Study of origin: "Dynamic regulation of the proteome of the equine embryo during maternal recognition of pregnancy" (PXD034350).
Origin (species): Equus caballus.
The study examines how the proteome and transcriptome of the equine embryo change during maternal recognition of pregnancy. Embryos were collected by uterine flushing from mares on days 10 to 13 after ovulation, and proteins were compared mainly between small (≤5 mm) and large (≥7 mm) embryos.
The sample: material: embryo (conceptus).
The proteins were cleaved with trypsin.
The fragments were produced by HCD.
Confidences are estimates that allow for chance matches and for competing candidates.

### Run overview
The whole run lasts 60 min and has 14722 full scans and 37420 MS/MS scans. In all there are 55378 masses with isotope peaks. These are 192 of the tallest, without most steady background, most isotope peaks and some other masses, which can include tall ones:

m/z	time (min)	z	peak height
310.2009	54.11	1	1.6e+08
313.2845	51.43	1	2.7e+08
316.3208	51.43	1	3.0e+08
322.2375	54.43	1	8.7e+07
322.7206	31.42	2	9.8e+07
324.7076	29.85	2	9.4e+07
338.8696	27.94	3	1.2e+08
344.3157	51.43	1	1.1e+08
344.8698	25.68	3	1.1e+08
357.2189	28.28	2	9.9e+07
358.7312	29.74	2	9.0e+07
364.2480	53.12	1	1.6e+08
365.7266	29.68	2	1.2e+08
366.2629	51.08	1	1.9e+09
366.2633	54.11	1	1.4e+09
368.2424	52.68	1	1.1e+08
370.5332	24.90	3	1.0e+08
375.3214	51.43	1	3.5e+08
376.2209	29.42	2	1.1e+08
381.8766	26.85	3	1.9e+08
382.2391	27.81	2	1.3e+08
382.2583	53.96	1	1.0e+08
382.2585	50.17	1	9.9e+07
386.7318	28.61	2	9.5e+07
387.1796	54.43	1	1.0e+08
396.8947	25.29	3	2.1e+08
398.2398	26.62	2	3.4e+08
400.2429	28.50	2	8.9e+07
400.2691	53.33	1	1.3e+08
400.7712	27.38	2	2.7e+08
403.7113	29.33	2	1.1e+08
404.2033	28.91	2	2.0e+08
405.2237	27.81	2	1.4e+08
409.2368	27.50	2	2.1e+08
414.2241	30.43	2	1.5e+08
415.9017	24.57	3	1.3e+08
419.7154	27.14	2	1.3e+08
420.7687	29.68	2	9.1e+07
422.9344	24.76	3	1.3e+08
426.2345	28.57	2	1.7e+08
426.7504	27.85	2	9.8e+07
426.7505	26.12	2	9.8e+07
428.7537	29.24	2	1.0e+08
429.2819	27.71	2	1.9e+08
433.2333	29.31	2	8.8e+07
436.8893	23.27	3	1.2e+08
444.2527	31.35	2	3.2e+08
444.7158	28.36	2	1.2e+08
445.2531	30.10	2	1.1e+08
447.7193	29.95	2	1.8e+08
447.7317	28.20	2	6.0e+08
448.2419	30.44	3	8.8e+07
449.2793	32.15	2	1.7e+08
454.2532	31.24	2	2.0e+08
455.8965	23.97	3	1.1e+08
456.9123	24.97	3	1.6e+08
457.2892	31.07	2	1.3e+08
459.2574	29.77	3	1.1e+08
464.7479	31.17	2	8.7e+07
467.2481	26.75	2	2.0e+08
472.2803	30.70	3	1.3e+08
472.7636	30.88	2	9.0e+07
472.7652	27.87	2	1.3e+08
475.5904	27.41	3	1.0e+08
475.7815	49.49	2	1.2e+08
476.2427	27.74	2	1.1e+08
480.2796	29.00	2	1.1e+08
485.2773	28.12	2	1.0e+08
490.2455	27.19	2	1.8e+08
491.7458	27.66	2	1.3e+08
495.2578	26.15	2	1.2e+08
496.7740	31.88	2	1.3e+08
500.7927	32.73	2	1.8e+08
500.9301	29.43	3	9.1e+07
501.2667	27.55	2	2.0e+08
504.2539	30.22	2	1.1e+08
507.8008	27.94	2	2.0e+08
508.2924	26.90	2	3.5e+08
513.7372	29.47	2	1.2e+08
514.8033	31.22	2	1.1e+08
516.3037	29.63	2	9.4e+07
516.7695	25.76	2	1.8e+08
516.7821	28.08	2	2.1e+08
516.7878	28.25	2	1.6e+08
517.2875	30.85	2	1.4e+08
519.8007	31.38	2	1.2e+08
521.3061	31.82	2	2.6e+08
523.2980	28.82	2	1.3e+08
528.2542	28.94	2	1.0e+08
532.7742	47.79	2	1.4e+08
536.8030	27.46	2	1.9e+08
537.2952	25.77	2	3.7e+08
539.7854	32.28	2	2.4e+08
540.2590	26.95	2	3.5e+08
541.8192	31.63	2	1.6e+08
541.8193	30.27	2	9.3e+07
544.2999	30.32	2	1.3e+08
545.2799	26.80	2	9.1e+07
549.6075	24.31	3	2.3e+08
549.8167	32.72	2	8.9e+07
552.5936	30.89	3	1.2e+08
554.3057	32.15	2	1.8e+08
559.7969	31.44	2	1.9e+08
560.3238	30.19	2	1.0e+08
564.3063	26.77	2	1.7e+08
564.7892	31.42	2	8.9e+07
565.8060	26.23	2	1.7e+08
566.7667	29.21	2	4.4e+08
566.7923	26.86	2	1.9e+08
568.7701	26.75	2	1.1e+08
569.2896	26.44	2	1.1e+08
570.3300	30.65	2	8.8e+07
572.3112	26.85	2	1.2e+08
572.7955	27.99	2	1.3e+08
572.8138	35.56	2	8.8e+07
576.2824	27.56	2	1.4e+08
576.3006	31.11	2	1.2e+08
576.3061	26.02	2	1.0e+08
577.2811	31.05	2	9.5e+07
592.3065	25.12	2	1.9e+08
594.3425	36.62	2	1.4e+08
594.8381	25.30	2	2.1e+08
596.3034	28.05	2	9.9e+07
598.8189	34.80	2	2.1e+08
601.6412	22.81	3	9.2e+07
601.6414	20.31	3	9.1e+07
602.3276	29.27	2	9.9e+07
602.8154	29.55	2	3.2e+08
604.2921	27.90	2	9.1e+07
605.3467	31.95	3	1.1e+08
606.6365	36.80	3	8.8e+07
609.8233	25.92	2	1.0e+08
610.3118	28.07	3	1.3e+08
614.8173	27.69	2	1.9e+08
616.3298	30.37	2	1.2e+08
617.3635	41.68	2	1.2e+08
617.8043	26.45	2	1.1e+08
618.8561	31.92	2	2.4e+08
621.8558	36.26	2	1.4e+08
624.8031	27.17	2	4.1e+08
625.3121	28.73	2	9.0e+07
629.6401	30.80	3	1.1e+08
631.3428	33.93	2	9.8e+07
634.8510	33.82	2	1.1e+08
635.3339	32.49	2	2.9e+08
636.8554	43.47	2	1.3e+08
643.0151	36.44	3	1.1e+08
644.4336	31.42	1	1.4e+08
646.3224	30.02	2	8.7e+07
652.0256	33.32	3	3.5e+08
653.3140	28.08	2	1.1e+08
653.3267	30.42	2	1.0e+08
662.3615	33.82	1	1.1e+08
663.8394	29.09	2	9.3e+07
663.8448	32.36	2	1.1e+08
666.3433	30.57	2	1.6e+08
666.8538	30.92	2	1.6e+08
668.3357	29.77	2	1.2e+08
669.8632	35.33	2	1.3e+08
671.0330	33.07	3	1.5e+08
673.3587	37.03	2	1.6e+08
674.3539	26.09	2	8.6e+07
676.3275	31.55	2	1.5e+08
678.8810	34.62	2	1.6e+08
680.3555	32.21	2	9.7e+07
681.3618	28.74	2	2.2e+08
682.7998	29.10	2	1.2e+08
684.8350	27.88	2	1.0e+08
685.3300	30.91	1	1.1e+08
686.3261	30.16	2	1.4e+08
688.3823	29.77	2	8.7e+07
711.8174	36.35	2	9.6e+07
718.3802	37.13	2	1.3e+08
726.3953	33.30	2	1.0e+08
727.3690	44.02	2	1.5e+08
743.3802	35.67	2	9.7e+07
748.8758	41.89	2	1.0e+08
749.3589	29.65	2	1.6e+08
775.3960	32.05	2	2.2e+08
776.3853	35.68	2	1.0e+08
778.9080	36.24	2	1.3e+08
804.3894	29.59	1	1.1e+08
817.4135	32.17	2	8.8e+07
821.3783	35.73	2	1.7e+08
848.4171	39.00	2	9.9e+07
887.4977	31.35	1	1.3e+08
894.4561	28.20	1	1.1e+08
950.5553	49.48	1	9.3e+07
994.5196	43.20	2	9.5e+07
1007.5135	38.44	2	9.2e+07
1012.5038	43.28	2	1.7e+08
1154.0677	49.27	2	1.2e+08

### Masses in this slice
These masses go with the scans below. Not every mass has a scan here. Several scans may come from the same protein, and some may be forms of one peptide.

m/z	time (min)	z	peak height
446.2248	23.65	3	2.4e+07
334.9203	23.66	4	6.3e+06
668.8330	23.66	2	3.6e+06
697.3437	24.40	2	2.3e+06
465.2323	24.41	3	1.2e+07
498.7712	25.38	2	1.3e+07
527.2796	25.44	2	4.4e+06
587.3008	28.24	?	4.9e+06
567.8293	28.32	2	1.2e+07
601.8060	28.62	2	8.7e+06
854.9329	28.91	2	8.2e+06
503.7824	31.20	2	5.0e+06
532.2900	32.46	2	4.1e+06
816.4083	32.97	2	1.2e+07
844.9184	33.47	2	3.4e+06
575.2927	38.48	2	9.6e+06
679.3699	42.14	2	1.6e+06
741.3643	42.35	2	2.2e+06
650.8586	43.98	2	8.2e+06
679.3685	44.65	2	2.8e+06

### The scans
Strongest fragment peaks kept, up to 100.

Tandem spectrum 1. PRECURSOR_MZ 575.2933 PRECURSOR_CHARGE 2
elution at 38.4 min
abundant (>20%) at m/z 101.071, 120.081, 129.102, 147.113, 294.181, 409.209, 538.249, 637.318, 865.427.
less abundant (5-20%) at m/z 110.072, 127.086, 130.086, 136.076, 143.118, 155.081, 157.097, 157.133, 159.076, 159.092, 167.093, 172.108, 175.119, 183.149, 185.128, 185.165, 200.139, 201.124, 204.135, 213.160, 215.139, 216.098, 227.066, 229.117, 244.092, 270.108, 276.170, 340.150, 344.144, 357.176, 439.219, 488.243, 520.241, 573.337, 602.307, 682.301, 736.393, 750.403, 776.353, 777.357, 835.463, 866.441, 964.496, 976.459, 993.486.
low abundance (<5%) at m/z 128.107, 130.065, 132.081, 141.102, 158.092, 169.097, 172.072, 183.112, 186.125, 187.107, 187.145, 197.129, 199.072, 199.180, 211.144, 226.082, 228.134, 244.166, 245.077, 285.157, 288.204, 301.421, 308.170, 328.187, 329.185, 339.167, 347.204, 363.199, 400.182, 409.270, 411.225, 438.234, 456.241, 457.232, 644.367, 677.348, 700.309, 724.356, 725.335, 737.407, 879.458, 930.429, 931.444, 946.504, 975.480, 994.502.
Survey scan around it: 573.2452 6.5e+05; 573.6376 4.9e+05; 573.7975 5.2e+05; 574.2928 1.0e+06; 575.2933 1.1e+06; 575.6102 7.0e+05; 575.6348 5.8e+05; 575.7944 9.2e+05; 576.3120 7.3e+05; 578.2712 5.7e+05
Call: GVQDLVEDFK (0.99)
From: Keratin, type II cytoskeletal 7 (KRT7, A0A5F5Q155) (or a close relative)
Identified fragments:
  129.102 a2
  294.181 y2
  120.081 imm F
  538.249 y4
  637.318 y5
  101.071 imm Q
  865.427 y7
  147.113 y1
  409.209 y3
  157.097 b2
  750.403 y6
  244.092 int. QD
  488.243 y8-H2O++
  976.459 y8-NH3
  130.086 y1-NH3
  993.486 y8
  229.117 int. DL
  201.124 int. DL-CO
  344.144 int. VED
  216.098 int. QD-CO
  357.176 int. QDL
  520.241 y4-H2O
  200.139 int. VQ-CO
  185.165 int. LV-CO
  227.066 int. ED-H2O
  213.160 int. LV
  276.170 y2-H2O
  285.157 b3
  400.182 b4
  457.232 int. DLVE
  975.480 y8-H2O
  456.241 int. VQDL
  328.187 int. DLV
  228.134 int. VQ
  724.356 b7-NH3
  245.077 int. ED

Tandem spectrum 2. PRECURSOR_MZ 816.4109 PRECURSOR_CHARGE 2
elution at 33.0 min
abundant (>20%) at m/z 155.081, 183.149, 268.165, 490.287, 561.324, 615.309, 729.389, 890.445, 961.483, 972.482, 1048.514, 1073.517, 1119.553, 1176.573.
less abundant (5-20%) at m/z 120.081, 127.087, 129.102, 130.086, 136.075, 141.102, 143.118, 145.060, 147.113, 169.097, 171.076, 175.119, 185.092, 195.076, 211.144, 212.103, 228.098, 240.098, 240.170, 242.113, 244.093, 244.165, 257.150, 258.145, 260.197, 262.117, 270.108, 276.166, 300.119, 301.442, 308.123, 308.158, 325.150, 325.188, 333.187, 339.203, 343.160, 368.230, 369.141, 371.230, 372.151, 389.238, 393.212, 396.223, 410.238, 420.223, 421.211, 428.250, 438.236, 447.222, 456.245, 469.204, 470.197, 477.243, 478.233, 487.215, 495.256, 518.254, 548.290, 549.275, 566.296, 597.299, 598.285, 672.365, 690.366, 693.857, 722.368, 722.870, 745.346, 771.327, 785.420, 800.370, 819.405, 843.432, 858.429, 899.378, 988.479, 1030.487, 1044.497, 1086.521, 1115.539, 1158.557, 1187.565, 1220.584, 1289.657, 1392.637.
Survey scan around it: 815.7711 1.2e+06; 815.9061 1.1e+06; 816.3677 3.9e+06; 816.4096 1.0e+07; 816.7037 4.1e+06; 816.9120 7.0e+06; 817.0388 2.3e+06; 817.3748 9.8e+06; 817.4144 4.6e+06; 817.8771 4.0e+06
Call: STGPLGASAAEEATELK (0.99)
From: Ribosome-binding protein 1 (RRBP1, F7D6B3)
Identified fragments:
  1176.573 y12
  1048.514 y10
  1119.553 y11
  890.445 y8
  961.483 y9
  155.081 int. GP
  183.149 int. PL-CO
  268.165 int. GPL
  561.324 y5
  490.287 y4
  693.857 y14++
  260.197 y2
  1289.657 y13
  127.087 int. GP-CO
  690.366 y6
  147.113 y1
  819.405 y7
  129.102 y1-H2O
  428.250 a5
  228.098 b3-H2O
  211.144 int. PL
  438.236 b5-H2O
  339.203 int. PLGA
  566.296 b7-H2O
  343.160 b4
  389.238 y3
  456.245 b5
  325.188 int. GPLG
  171.076 b2-H2O
  1158.557 y12-H2O
  130.086 y1-NH3
  722.870 y15++ 13C
  495.256 b6-H2O
  371.230 y3-H2O
  722.368 y15++
  325.150 b4-H2O

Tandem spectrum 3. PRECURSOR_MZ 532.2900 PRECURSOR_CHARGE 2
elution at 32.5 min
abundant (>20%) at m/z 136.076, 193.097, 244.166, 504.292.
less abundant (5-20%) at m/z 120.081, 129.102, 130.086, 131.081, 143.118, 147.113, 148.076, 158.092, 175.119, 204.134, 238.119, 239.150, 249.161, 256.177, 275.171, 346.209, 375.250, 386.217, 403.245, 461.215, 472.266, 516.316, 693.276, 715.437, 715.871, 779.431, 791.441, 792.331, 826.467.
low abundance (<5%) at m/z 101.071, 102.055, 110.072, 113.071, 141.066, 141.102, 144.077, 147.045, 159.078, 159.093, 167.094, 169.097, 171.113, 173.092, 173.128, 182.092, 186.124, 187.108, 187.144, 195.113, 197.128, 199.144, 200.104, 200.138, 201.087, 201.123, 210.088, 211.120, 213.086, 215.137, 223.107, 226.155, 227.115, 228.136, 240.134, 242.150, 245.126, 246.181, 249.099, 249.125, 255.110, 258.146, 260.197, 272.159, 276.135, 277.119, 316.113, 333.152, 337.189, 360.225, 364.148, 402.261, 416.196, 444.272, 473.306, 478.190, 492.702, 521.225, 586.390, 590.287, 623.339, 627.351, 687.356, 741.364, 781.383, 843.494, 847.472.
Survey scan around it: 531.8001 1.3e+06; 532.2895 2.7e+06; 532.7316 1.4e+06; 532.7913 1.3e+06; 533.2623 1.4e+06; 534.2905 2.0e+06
Call: (cam)-YQELLNVK (0.75)
From: Keratin, type II cytoskeletal 7 (KRT7, A0A5F5Q155) (or a close relative), if the peptide is right
Identified fragments:
  193.097 a1
  136.076 imm Y
  129.102 y1-H2O
  147.113 y1
  130.086 y1-NH3
  715.437 y6
  826.467 y7-NH3
  360.225 y3
  246.181 y2
  586.390 y5
  473.306 y4
  101.071 imm Q
  478.190 b3
  843.494 y7
  102.055 imm E

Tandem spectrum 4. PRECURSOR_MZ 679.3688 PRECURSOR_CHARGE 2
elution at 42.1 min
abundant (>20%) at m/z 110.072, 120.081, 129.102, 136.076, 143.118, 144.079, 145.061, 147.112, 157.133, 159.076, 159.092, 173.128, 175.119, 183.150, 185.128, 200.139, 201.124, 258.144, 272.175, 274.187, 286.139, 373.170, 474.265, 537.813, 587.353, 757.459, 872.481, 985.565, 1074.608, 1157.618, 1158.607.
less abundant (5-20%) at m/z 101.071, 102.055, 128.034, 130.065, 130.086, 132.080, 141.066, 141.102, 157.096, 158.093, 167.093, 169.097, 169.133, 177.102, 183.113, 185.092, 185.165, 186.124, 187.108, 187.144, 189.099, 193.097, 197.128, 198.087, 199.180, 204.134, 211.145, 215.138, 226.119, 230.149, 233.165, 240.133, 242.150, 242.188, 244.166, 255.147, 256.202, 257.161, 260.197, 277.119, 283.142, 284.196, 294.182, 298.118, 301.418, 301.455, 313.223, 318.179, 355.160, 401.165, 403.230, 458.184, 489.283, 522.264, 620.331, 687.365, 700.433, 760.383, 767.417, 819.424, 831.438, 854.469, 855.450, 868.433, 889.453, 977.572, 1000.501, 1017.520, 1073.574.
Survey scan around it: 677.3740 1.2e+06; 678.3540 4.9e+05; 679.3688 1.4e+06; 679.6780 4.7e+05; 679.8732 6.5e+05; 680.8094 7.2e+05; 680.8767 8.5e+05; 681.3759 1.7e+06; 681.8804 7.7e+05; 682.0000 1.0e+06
Call: SLD(cam)LDGIIAEVR (0.60); (cam)-SLDLDGIIAEVR (0.15)
From: Keratin, type II cytoskeletal 7 (KRT7, A0A5F5Q155) (or a close relative), if the peptide is right
Identified fragments (top candidate):
  872.481 y8
  757.459 y7
  173.128 a2
  985.565 y9
  373.170 b3
  587.353 y5
  1157.618 y10
  175.119 y1
  201.124 b2
  274.187 y2
  286.139 int. LDG
  474.265 y4
  401.165 int. D(cam)LD
  183.113 b2-H2O
  102.055 imm E
  355.160 b3-H2O
  700.433 y6
  158.093 y1-NH3
  257.161 y2-NH3
  403.230 y3
  284.196 int. GII
  854.469 y8-H2O
  855.450 y8-NH3

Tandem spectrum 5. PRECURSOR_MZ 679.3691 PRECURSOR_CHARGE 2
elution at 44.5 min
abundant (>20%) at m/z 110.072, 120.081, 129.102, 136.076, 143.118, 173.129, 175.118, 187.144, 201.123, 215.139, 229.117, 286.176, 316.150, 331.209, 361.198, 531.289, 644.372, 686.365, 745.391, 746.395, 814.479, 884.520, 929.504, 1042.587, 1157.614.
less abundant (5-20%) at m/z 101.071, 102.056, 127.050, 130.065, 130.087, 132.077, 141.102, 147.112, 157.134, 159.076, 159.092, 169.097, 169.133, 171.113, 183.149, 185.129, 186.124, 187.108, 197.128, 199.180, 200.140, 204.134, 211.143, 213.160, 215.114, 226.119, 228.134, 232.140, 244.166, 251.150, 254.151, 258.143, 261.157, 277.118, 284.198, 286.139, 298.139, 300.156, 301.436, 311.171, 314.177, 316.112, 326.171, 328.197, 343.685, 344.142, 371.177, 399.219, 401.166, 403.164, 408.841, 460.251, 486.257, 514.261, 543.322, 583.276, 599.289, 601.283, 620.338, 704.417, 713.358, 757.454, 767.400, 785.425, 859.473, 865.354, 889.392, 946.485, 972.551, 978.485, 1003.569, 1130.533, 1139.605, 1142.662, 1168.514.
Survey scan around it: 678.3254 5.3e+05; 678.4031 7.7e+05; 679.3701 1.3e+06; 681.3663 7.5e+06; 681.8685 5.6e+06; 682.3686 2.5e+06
Call: SLDLDGIIAE(cam)VR (0.30)
From: Keratin, type II cytoskeletal 7 (KRT7, A0A5F5Q155) (or a close relative), if the peptide is right
Identified fragments:
  173.129 a2
  644.372 y5
  814.479 y7
  316.150 b3
  201.123 b2
  929.504 y8
  531.289 y4
  1157.614 y10
  1042.587 y9
  175.118 y1
  460.251 y3
  286.139 int. LDG
  514.261 y4-NH3
  284.198 int. GII
  583.276 b6-H2O
  757.454 y6
  601.283 b6
  298.139 b3-H2O
  401.166 int. DLDG
  344.142 int. DLD
  1139.605 y10-H2O

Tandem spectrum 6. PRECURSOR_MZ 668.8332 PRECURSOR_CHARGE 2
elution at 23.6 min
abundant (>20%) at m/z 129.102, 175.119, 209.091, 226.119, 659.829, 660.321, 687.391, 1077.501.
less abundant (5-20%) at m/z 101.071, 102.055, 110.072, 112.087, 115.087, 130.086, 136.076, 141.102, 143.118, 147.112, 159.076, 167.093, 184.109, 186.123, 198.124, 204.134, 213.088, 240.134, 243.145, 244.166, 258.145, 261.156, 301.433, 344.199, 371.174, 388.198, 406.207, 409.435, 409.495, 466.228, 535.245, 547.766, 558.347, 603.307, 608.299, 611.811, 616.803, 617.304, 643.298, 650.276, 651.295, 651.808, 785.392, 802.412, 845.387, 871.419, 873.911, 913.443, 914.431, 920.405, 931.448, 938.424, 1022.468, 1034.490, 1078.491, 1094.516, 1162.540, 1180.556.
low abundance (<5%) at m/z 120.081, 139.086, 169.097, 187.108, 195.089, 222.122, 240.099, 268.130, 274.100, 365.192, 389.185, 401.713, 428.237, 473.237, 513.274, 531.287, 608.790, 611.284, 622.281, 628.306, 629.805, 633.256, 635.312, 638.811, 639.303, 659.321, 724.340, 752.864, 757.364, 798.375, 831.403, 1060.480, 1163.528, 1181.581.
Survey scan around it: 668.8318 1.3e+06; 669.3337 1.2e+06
Call: NKYEDEINRR (0.99)
From: Keratin, type II cytoskeletal 7 (KRT7, A0A5F5Q155) (or a close relative)
Identified fragments:
  660.321 precursor-NH3++
  175.119 y1
  1077.501 y8-NH3
  226.119 b2-NH3
  687.391 y5
  659.829 precursor-H2O++
  914.431 y7-NH3
  406.207 b3
  650.276 b5
  243.145 b2
  344.199 y5++
  1094.516 y8
  547.766 y8++
  611.811 y9++
  136.076 imm Y
  802.412 y6
  785.392 y6-NH3
  535.245 b4
  558.347 y4
  112.087 imm R-NH3
  388.198 b3-H2O
  102.055 imm E
  1162.540 b9
  603.307 y9-NH3++
  466.228 y7++
  913.443 y7-H2O
  931.448 y7
  401.713 y6++
  513.274 int. EINR
  633.256 b5-NH3
  622.281 a5
  389.185 b3-NH3
  428.237 y3-NH3

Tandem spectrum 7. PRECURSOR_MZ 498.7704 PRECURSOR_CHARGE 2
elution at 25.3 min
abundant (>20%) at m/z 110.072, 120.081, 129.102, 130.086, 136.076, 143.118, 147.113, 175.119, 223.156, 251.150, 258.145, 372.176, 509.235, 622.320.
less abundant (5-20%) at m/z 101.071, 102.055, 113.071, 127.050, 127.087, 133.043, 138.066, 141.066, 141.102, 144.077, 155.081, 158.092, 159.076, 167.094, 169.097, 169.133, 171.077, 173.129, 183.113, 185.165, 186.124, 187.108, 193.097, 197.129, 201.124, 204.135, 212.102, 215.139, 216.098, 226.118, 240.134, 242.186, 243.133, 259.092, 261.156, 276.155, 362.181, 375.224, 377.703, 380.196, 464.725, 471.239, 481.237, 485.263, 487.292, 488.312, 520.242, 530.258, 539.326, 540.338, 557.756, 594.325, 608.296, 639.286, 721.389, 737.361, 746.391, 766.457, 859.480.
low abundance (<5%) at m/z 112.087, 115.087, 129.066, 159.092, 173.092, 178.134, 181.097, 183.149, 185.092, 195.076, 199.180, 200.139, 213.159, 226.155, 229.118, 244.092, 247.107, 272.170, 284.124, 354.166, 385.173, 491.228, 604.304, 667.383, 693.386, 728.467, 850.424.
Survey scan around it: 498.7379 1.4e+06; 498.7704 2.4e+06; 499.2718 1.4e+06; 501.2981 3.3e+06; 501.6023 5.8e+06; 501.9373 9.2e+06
Call: HLEEIVEK (0.99)
From: Ribosome-binding protein 1 (RRBP1, F7D6B3)
Identified fragments:
  129.102 y1-H2O
  110.072 imm H
  251.150 b2
  147.113 y1
  622.320 b5
  509.235 b4
  223.156 a2
  130.086 y1-NH3
  258.145 y2-H2O
  372.176 int. LEE
  102.055 imm E
  721.389 b6
  276.155 y2
  746.391 y6
  594.325 a5
  859.480 y7
  375.224 y3
  362.181 b3-H2O
  380.196 b3
  488.312 y4
  481.237 a4
  485.263 int. LEEI
  850.424 b7
  354.166 int. LEE-H2O
  491.228 b4-H2O
  604.304 b5-H2O

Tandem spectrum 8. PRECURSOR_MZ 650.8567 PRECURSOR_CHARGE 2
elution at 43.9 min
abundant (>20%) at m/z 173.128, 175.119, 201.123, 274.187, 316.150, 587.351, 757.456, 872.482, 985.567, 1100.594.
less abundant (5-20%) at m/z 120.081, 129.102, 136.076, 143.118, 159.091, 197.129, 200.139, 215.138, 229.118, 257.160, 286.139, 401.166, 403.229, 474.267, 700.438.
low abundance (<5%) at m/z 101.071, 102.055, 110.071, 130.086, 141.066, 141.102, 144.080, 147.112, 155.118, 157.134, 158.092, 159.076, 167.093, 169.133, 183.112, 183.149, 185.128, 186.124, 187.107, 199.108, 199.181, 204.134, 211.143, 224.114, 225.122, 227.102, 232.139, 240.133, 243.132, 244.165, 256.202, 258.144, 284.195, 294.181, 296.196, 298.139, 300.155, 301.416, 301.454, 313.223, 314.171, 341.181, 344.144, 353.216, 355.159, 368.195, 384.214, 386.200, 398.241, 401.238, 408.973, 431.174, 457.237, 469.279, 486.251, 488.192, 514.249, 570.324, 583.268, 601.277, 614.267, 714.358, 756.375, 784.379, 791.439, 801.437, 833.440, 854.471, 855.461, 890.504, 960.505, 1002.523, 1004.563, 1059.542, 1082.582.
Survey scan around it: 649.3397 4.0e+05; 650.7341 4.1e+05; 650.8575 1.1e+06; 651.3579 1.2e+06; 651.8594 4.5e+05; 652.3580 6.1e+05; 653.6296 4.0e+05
Call: SLDLDGIIAEVR (0.99)
From: Keratin, type II cytoskeletal 7 (KRT7, A0A5F5Q155) (or a close relative)
Identified fragments:
  173.128 a2
  872.482 y8
  757.456 y7
  316.150 b3
  201.123 b2
  587.351 y5
  1100.594 y10
  274.187 y2
  985.567 y9
  175.119 y1
  474.267 y4
  229.118 int. LD
  700.438 y6
  286.139 int. LDG
  403.229 y3
  401.166 int. DLDG
  257.160 y2-NH3
  344.144 int. DLD
  298.139 b3-H2O
  158.092 y1-NH3
  183.112 b2-H2O
  583.268 b6-H2O
  1082.582 y10-H2O
  300.155 int. AEV
  854.471 y8-H2O
  601.277 b6
  284.195 int. GII
  855.461 y8-NH3
  185.128 int. IA
  102.055 imm E
  457.237 y4-NH3
  386.200 y3-NH3
  314.171 int. IAE
  570.324 y5-NH3
  157.134 int. IA-CO

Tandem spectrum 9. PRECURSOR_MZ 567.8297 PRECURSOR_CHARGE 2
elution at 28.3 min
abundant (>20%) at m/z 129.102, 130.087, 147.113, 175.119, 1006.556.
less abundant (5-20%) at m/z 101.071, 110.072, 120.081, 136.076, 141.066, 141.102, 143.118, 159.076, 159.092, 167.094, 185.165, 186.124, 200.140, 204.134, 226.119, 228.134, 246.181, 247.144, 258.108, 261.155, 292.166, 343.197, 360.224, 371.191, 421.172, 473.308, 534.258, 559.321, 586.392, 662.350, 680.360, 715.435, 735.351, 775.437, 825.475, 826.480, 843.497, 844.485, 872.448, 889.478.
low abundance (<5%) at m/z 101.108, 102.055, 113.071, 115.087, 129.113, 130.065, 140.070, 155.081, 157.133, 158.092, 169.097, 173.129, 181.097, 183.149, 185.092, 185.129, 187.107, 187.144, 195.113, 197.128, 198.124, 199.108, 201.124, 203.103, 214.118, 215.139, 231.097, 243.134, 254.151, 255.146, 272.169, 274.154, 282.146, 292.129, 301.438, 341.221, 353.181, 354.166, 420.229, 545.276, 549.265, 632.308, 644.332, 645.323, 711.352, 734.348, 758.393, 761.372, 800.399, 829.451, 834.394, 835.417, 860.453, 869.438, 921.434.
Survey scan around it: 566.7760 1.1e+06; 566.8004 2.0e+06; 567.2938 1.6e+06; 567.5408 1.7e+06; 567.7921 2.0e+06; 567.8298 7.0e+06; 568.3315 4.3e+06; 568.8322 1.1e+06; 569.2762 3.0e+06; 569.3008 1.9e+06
Call: KYQELLNVK (0.99)
From: Keratin, type II cytoskeletal 7 (KRT7, A0A5F5Q155) (or a close relative)
Identified fragments:
  129.102 y1-H2O
  147.113 y1
  1006.556 y8
  130.087 y1-NH3
  136.076 imm Y
  843.497 y7
  360.224 y3
  715.435 y6
  775.437 b6
  246.181 y2
  889.478 b7
  101.071 imm Q
  662.350 b5
  872.448 b7-NH3
  473.308 y4
  559.321 precursor-NH3++
  586.392 y5
  292.166 b2
  343.197 y3-NH3
  534.258 int. YQEL
  371.191 int. QEL
  421.172 int. YQE
  549.265 b4
  274.154 b2-H2O
  102.055 imm E
  353.181 int. QEL-H2O
  101.108 a1
  341.221 int. LLN
  645.323 b5-NH3
  420.229 b3

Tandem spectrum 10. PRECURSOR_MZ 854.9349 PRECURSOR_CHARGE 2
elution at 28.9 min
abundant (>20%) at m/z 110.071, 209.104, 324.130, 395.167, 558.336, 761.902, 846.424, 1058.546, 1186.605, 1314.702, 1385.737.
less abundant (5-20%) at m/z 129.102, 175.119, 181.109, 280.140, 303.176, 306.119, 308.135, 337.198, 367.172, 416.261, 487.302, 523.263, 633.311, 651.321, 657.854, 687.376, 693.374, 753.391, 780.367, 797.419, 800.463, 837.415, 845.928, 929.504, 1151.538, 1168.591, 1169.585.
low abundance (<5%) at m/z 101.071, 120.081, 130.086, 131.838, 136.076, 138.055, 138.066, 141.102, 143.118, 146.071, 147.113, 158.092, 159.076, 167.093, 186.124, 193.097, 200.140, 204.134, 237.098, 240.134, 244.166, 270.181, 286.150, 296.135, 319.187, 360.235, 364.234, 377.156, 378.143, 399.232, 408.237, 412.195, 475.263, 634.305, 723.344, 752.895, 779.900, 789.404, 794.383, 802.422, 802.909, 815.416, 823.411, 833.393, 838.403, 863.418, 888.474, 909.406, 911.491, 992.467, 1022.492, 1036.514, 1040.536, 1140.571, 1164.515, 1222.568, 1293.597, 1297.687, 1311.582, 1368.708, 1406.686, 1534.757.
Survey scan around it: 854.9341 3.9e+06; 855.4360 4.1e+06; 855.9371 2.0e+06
Call: DAHAKQEELEAALQR (0.99)
From: Keratin, type II cytoskeletal 7 (KRT7, A0A5F5Q155) (or a close relative)
Identified fragments:
  324.130 b3
  395.167 b4
  1186.605 y10
  1314.702 y11
  110.071 imm H
  1058.546 y9
  1385.737 y12
  761.902 y13++
  846.424 precursor-NH3++
  209.104 int. AH
  558.336 y5
  175.119 y1
  929.504 y8
  306.119 b3-H2O
  800.463 y7
  1169.585 y10-NH3
  523.263 b5
  797.419 y14++
  687.376 y6
  845.928 precursor-H2O++
  633.311 b6-H2O
  367.172 a4
  1168.591 y10-H2O
  651.321 b6
  487.302 y4
  780.367 b7
  280.140 int. AHA
  657.854 y11++
  416.261 y3
  693.374 y12++
  337.198 int. HAK
  303.176 y2
  753.391 y13-NH3++
  181.109 int. AH-CO
  1151.538 b10
  200.140 int. AK
  286.150 y2-NH3
  909.406 b8
  296.135 a3
  159.076 a2
  1293.597 b12
  1022.492 b9
  377.156 b4-H2O
  1040.536 y9-H2O
  101.071 imm Q
  1222.568 b11
  399.232 y3-NH3
  158.092 y1-NH3
  911.491 y8-H2O
  1406.686 b13
  1368.708 y12-NH3
  752.895 y13-H2O++
  408.237 int. AHAK
  1297.687 y11-NH3
  1534.757 b14

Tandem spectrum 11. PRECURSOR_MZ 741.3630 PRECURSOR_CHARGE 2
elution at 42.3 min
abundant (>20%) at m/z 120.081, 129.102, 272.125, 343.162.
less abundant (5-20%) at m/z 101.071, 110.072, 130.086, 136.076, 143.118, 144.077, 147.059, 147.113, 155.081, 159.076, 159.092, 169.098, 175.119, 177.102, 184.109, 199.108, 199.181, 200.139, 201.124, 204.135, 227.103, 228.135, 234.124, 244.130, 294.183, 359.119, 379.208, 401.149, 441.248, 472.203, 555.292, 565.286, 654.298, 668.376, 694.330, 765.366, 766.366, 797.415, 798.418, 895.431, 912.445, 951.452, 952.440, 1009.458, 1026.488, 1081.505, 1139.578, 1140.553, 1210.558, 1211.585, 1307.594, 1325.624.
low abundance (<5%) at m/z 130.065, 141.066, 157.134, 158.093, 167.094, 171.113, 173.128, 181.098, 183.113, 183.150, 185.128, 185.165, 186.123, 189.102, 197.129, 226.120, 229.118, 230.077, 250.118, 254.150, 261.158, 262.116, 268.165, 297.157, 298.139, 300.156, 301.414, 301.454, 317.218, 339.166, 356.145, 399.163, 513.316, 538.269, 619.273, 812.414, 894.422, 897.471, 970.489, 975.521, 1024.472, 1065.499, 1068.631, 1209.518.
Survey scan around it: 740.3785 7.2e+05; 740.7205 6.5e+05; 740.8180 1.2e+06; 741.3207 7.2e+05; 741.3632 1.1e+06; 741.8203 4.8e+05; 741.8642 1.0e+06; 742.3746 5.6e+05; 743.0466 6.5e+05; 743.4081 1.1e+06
Call: (cam)-VDALNDEINFFK (0.80); VD(cam)ALNDEINFFK (0.05)
From: Keratin, type II cytoskeletal 7 (KRT7, A0A5F5Q155) (or a close relative)
Identified fragments (top candidate):
  129.102 a1
  272.125 b2
  343.162 b3
  120.081 imm F
  555.292 y4
  200.139 int. LN-CO
  1026.488 y8
  244.130 a2
  147.113 y1
  294.183 y2
  441.248 y3
  912.445 y7
  1139.578 y9
  234.124 int. NF-CO
  130.086 y1-NH3
  895.431 y7-NH3
  359.119 int. NDE
  472.203 int. LNDE
  668.376 y5
  1325.624 y11
  228.135 int. LN
  797.415 y6
  1009.458 y8-NH3
  538.269 y4-NH3
  157.134 int. AL-CO
  185.128 int. AL
  230.077 int. ND
  1024.472 b9-NH3
  262.116 int. NF
  894.422 y7-H2O
  300.156 int. DAL

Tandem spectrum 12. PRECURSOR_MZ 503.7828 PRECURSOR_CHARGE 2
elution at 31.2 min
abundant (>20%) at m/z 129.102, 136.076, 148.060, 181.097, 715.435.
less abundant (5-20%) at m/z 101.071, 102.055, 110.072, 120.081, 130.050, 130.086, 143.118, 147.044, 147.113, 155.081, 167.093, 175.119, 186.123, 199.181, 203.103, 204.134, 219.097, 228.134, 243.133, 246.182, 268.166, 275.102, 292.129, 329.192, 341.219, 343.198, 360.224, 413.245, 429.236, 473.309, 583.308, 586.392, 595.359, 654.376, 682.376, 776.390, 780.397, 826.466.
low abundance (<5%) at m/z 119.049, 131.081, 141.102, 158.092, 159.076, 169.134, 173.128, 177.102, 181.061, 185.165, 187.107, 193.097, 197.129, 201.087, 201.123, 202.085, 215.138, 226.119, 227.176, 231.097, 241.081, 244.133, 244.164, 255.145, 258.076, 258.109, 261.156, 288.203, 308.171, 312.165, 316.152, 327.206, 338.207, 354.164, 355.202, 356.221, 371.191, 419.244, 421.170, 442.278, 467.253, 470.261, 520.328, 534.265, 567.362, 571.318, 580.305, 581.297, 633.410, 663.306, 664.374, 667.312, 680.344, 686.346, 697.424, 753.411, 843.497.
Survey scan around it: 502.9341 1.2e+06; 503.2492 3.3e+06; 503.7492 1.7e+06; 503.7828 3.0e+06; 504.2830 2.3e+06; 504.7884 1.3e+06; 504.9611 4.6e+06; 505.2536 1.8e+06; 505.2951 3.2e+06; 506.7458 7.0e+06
Compared with scan 9, the neutral mass is about 128.09 Da lighter. Recurring here: scan 9's y1, y2, y3, y4, y5, y6 and y7. Moved by the same mass: that scan's b3 to 292.129 (b2 here), b4 to 421.170 (b3 here).
Call: YQELLNVK (0.99)
From: Keratin, type II cytoskeletal 7 (KRT7, A0A5F5Q155) (or a close relative)
Identified fragments:
  136.076 imm Y
  129.102 y1-H2O
  715.435 y6
  360.224 y3
  826.466 y7-NH3
  147.113 y1
  292.129 b2
  473.309 y4
  586.392 y5
  130.086 y1-NH3
  413.245 y7-H2O++
  246.182 y2
  275.102 b2-NH3
  102.055 imm E
  343.198 y3-NH3
  341.219 int. LLN
  101.071 imm Q
  470.261 int. ELLN
  697.424 y6-H2O
  843.497 y7
  356.221 int. ELL
  421.170 b3
  371.191 int. QEL
  338.207 int. ELL-H2O
Probable second peptide in the scan: LREPVLNDELPGR/3 at m/z 503.28, with y1 175.119, y3 329.192, y4 442.278, y5 571.318, b5 595.359, y6 686.346

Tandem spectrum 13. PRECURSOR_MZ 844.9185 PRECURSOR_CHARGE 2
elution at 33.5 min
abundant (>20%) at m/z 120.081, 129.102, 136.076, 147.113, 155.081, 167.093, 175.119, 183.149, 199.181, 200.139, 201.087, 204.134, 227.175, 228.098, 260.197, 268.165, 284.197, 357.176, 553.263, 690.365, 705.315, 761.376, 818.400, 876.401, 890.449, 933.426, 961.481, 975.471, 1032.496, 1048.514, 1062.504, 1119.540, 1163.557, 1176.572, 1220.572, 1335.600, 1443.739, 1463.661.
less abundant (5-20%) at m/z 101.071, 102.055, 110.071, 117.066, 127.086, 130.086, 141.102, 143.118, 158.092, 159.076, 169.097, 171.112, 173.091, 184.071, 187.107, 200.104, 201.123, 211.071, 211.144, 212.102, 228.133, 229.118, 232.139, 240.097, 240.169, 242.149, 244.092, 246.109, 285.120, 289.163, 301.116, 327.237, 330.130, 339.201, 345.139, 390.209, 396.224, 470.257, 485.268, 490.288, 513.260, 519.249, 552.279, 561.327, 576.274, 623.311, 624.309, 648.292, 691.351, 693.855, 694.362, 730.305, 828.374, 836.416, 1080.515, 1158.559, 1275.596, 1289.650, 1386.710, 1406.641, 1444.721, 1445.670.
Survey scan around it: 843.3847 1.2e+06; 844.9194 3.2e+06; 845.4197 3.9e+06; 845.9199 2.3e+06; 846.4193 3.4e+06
Call: (cam)-STGPLGASAAEEATELK (0.45)
From: Ribosome-binding protein 1 (RRBP1, F7D6B3), if the peptide is right
Identified fragments:
  1176.572 y12
  1119.540 y11
  1048.514 y10
  129.102 y1-H2O
  228.098 b2-H2O
  961.481 y9
  890.449 y8
  147.113 y1
  690.365 y6
  260.197 y2
  1443.739 y15
  268.165 int. GPL
  561.327 y5
  694.362 y14++ 13C
  1386.710 y14
  1289.650 y13
  490.288 y4
  242.149 int. LGA
  130.086 y1-NH3
  246.109 b2
  693.855 y14++
  117.066 a1
  285.120 b3-H2O
  552.279 b6-H2O
  836.416 precursor-NH3++
  485.268 a5
  102.055 imm E
  339.201 int. PLGA
  513.260 b5
  623.311 b7-H2O
  330.130 int. AEE
  1158.559 y12-H2O

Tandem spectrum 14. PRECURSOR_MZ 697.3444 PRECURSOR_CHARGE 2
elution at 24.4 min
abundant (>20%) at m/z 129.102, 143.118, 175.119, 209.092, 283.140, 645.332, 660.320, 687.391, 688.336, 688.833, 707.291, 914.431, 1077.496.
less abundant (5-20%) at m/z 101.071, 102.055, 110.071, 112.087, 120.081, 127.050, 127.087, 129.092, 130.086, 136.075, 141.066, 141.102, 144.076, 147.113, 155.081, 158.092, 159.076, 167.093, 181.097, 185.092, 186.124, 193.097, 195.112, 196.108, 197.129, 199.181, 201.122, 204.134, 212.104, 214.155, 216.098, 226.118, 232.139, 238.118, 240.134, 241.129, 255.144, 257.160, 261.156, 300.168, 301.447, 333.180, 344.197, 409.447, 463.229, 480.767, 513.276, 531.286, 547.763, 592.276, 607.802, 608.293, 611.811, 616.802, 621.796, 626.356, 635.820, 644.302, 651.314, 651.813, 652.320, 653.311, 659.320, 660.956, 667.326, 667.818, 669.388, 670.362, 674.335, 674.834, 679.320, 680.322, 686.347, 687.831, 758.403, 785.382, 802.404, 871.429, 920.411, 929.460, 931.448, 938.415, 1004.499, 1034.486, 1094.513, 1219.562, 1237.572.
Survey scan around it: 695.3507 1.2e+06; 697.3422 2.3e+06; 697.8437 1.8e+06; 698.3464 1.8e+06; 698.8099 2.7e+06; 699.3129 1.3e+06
Against scan 6, this peptide measures about 57.02 Da heavier. Shared peaks include scan 6's y1, y5, y5++, y6, y7, y8, y8++ and y9++. Moved by the same mass: that scan's b2 to 300.168, b3 to 463.229, b4 to 592.276, b5 to 707.291, b9 to 1219.562.
Call: (cam)-NKYEDEINRR (0.90)
From: Keratin, type II cytoskeletal 7 (KRT7, A0A5F5Q155) (or a close relative)
Identified fragments:
  175.119 y1
  688.833 precursor-NH3++
  1077.496 y8-NH3
  687.391 y5
  688.336 precursor-H2O++
  914.431 y7-NH3
  283.140 b2-NH3
  707.291 b5
  611.811 y9++
  300.168 b2
  158.092 y1-NH3
  136.075 imm Y
  669.388 y5-H2O
  785.382 y6-NH3
  513.276 int. EINR
  802.404 y6
  463.229 b3
  1094.513 y8
  144.076 a1
  931.448 y7
  670.362 y5-NH3
  547.763 y8++
  1219.562 b9
  112.087 imm R-NH3
  102.055 imm E
  344.197 y5++
  592.276 b4

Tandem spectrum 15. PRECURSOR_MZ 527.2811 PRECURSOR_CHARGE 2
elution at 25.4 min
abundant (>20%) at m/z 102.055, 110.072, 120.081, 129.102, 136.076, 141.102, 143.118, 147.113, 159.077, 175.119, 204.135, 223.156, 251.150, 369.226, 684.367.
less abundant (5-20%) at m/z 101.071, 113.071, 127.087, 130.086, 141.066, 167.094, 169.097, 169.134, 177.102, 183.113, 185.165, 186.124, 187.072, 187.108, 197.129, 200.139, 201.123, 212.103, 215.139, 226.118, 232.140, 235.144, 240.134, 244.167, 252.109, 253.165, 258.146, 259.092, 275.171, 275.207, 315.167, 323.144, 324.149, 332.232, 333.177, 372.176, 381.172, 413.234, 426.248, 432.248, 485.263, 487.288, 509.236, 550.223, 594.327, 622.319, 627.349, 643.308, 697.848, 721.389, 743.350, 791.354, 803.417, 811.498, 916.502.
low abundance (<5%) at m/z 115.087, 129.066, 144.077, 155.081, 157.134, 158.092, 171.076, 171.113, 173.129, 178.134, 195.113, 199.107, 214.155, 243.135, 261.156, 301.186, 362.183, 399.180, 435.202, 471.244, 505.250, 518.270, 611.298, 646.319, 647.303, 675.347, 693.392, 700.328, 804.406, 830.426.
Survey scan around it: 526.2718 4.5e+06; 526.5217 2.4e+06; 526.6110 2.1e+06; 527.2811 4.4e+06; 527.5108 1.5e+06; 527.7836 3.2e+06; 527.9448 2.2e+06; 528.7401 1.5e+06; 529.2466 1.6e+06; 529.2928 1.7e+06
Relative to scan 7, the neutral mass is about 57.02 Da heavier. The peaks in common include scan 7's b2, b4, b5, b6 and y1. Moved by the same mass: scan 7's y2 to 333.177, y3 to 432.248, y6 to 803.417, y7 to 916.502.
Call: HLEEIVE(cam)K (0.75)
From: Ribosome-binding protein 1 (RRBP1, F7D6B3), if the peptide is right
Identified fragments:
  129.102 y1-H2O
  110.072 imm H
  251.150 b2
  223.156 a2
  147.113 y1
  102.055 imm E
  130.086 y1-NH3
  622.319 b5
  509.236 b4
  315.167 y2-H2O
  333.177 y2
  372.176 int. LEE
  721.389 b6
  803.417 y6
  916.502 y7
  432.248 y3
  594.327 a5
  485.263 int. LEEI
  362.183 b3-H2O
  693.392 a6
  471.244 int. EEIV

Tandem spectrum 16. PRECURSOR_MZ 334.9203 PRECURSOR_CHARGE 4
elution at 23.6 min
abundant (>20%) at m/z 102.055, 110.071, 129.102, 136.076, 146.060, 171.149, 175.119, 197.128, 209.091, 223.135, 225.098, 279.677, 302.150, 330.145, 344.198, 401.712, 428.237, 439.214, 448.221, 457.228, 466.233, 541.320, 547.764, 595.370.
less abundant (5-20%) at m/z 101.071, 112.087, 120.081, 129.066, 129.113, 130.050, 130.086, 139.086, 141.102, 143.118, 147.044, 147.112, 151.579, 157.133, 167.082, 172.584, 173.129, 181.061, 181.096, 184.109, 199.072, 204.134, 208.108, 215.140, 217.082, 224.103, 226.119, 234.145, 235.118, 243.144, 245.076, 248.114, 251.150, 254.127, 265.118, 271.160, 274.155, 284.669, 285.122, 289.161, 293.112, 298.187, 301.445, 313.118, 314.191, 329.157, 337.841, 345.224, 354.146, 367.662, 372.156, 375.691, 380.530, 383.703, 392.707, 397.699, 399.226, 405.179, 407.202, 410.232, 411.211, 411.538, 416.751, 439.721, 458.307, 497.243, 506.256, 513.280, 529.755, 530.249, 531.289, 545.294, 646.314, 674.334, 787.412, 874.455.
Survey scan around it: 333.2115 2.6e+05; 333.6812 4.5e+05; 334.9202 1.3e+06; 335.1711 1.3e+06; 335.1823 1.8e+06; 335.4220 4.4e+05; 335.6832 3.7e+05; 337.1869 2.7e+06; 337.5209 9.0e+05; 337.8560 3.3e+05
The same neutral mass as scan 6, at another charge and at about the same time. Shared peaks include scan 6's b2, y1, y5++, y6++, y7++ and y8++.
Call: NKYEDEINRR (0.99)
From: Keratin, type II cytoskeletal 7 (KRT7, A0A5F5Q155) (or a close relative)
Identified fragments:
  401.712 y6++
  279.677 y4++
  344.198 y5++
  223.135 y3++
  136.076 imm Y
  175.119 y1
  102.055 imm E
  428.237 y3-NH3
  457.228 y7-H2O++
  547.764 y8++
  466.233 y7++
  541.320 y4-NH3
  112.087 imm R-NH3
  226.119 b2-NH3
  392.707 y6-H2O++
  129.113 imm R
  513.280 int. EINR
  243.144 b2
  271.160 y4-NH3++
  314.191 y2-NH3

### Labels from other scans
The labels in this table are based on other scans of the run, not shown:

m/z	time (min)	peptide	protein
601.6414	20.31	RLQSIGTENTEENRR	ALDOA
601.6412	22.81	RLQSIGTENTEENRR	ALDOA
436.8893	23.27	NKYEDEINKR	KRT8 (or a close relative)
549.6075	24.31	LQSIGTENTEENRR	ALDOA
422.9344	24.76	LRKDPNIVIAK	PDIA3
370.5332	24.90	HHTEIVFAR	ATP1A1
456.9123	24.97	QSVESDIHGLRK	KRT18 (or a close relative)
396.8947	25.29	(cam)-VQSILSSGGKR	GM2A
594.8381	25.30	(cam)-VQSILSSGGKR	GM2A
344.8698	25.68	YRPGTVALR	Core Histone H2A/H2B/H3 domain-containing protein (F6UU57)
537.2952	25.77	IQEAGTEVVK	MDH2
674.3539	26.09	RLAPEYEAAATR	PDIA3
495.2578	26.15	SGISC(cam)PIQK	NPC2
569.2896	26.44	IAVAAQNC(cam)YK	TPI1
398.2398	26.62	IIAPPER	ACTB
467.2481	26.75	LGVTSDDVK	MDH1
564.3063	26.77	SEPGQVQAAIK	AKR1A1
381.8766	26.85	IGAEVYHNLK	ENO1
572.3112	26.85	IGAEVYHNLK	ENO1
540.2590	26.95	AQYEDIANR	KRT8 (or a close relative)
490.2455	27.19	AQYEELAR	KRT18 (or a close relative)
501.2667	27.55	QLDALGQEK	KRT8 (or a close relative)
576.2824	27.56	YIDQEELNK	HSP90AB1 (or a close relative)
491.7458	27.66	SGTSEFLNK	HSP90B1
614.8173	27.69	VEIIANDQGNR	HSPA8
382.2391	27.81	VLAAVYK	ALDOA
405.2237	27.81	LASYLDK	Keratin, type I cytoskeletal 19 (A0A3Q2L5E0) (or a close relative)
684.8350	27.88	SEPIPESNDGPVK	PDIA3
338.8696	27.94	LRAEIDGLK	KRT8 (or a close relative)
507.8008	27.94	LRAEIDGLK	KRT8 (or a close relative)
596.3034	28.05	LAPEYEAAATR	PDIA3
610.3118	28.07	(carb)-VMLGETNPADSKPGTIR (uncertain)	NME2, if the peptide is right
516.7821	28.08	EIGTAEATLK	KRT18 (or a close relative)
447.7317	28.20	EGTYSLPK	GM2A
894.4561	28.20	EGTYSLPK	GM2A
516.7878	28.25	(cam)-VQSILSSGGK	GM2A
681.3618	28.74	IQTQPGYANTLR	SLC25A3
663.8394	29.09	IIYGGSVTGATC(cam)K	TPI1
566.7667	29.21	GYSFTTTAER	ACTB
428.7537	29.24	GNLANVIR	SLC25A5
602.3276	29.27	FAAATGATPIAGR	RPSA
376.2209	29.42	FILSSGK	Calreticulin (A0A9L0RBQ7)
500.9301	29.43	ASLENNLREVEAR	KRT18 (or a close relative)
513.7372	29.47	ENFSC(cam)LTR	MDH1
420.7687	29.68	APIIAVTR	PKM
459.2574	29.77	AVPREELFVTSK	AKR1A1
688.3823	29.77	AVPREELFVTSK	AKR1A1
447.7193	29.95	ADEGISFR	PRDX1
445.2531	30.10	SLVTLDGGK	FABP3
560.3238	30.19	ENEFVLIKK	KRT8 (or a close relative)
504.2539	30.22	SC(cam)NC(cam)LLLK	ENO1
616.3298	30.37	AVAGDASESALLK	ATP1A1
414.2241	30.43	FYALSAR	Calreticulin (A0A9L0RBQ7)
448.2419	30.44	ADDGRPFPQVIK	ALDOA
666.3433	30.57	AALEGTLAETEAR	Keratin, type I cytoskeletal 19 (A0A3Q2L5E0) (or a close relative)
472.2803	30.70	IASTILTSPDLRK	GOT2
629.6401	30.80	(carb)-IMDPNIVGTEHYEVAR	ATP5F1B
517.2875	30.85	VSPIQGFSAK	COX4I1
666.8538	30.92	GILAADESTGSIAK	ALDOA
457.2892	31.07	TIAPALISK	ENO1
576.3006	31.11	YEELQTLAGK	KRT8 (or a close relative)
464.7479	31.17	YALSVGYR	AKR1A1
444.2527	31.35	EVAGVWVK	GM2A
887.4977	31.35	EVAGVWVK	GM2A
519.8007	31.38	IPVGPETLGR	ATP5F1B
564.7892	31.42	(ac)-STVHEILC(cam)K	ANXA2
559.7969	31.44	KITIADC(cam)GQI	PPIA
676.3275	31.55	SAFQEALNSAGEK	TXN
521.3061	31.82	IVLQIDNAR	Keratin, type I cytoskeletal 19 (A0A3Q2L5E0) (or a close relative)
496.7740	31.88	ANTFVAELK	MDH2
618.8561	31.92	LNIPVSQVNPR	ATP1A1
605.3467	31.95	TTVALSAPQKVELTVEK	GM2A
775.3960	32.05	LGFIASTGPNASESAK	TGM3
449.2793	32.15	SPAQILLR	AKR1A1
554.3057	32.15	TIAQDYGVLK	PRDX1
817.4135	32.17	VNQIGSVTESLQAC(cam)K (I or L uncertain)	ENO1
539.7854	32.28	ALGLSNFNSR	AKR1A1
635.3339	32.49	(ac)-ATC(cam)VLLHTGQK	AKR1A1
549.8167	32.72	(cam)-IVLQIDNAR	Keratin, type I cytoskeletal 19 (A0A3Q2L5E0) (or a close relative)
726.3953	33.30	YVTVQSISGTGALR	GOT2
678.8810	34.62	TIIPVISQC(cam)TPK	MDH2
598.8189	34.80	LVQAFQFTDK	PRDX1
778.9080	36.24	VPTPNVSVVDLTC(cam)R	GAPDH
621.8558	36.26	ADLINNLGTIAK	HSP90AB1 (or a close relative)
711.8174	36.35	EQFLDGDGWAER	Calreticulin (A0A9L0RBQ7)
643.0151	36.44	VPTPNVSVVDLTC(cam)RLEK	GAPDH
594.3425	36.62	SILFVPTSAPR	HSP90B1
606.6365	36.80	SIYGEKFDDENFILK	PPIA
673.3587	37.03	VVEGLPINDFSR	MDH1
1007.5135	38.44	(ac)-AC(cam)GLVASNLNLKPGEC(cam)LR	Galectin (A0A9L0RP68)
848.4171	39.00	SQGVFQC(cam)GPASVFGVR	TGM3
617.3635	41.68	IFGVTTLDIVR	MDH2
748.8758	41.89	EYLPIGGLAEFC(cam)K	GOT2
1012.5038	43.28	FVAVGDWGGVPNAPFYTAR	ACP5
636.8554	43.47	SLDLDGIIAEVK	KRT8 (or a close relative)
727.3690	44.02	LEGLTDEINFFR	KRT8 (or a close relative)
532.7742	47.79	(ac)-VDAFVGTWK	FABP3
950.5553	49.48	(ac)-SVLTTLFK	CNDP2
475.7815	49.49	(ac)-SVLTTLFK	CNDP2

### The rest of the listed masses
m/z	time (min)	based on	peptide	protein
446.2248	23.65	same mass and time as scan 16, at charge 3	NKYEDEINRR	KRT7 (or a close relative)
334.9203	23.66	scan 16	NKYEDEINRR	KRT7 (or a close relative)
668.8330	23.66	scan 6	NKYEDEINRR	KRT7 (or a close relative)
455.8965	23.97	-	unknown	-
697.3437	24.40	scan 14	(cam)-NKYEDEINRR	KRT7 (or a close relative)
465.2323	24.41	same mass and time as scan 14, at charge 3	(cam)-NKYEDEINRR	KRT7 (or a close relative)
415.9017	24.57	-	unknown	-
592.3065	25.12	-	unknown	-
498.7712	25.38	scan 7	HLEEIVEK	RRBP1
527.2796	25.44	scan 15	HLEEIVE(cam)K (uncertain)	RRBP1, if the peptide is right
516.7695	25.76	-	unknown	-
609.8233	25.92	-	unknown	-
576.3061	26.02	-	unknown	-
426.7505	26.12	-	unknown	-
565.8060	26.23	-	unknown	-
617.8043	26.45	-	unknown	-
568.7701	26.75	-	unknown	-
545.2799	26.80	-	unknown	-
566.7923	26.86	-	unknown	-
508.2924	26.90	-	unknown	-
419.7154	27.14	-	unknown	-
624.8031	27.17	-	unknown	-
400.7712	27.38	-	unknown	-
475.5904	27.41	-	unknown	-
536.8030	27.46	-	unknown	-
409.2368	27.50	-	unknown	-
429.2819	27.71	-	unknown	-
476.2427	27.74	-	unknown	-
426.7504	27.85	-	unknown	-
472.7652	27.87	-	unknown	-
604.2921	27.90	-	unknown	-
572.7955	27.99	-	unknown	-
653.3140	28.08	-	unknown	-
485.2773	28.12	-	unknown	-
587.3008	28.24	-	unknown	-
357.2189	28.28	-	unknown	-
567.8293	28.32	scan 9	KYQELLNVK	KRT7 (or a close relative)
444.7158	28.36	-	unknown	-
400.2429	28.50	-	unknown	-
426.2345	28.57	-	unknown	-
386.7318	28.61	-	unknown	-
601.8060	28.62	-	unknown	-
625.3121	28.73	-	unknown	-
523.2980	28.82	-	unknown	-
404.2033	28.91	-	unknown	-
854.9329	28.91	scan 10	DAHAKQEELEAALQR	KRT7 (or a close relative)
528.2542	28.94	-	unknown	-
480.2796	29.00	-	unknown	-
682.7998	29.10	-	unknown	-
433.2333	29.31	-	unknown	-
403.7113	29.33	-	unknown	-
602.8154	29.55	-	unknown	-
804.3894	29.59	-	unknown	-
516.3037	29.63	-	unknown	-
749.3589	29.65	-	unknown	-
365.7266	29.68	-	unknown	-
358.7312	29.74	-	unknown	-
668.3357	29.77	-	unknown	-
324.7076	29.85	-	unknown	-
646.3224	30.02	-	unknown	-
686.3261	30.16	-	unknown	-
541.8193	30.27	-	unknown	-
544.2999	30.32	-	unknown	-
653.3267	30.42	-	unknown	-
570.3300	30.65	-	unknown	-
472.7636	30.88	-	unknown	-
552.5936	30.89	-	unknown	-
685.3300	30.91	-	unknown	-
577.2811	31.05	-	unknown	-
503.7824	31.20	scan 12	YQELLNVK	KRT7 (or a close relative)
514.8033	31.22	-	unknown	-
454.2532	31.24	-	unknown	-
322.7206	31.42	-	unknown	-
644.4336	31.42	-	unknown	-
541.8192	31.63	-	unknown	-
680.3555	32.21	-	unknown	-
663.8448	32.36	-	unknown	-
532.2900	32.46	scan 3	(cam)-YQELLNVK (uncertain)	KRT7 (or a close relative), if the peptide is right
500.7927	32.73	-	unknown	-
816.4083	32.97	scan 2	STGPLGASAAEEATELK	RRBP1
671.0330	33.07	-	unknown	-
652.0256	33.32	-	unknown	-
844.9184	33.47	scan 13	(cam)-STGPLGASAAEEATELK (only a guess)	RRBP1, if the peptide is right
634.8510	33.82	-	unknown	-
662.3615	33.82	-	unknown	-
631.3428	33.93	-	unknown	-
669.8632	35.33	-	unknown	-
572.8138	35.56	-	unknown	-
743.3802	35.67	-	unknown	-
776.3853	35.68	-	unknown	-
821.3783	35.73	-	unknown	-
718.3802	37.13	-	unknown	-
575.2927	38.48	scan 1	GVQDLVEDFK	KRT7 (or a close relative)
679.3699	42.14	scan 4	SLD(cam)LDGIIAEVR (uncertain)	KRT7 (or a close relative), if the peptide is right
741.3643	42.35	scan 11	(cam)-VDALNDEINFFK (site uncertain)	KRT7 (or a close relative)
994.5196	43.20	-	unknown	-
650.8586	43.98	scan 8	SLDLDGIIAEVR	KRT7 (or a close relative)
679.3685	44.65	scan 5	SLDLDGIIAE(cam)VR (only a guess)	KRT7 (or a close relative), if the peptide is right
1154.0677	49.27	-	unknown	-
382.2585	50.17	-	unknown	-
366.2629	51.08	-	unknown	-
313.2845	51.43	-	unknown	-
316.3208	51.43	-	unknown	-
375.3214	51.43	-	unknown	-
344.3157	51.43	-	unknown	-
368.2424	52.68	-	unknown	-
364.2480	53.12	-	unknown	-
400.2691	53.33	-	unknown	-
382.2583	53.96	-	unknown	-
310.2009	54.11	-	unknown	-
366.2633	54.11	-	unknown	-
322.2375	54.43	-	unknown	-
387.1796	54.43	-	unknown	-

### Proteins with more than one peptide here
- Scans 1, 6, 8, 9, 10, 11, 12, 14 and 16: 7 peptides of Keratin, type II cytoskeletal 7 (KRT7, A0A5F5Q155). These scans cover residues 168-187, 215-226, 254-265, 349-363 and 374-382 of its 504 residues. Scans 3, 4 and 5 may belong here too.
- Scans 2 and 7: 2 peptides of Ribosome-binding protein 1 (RRBP1, F7D6B3). These scans cover residues 1205-1212 and 1363-1379 of its 1439 residues. Scans 13 and 15 may belong here too.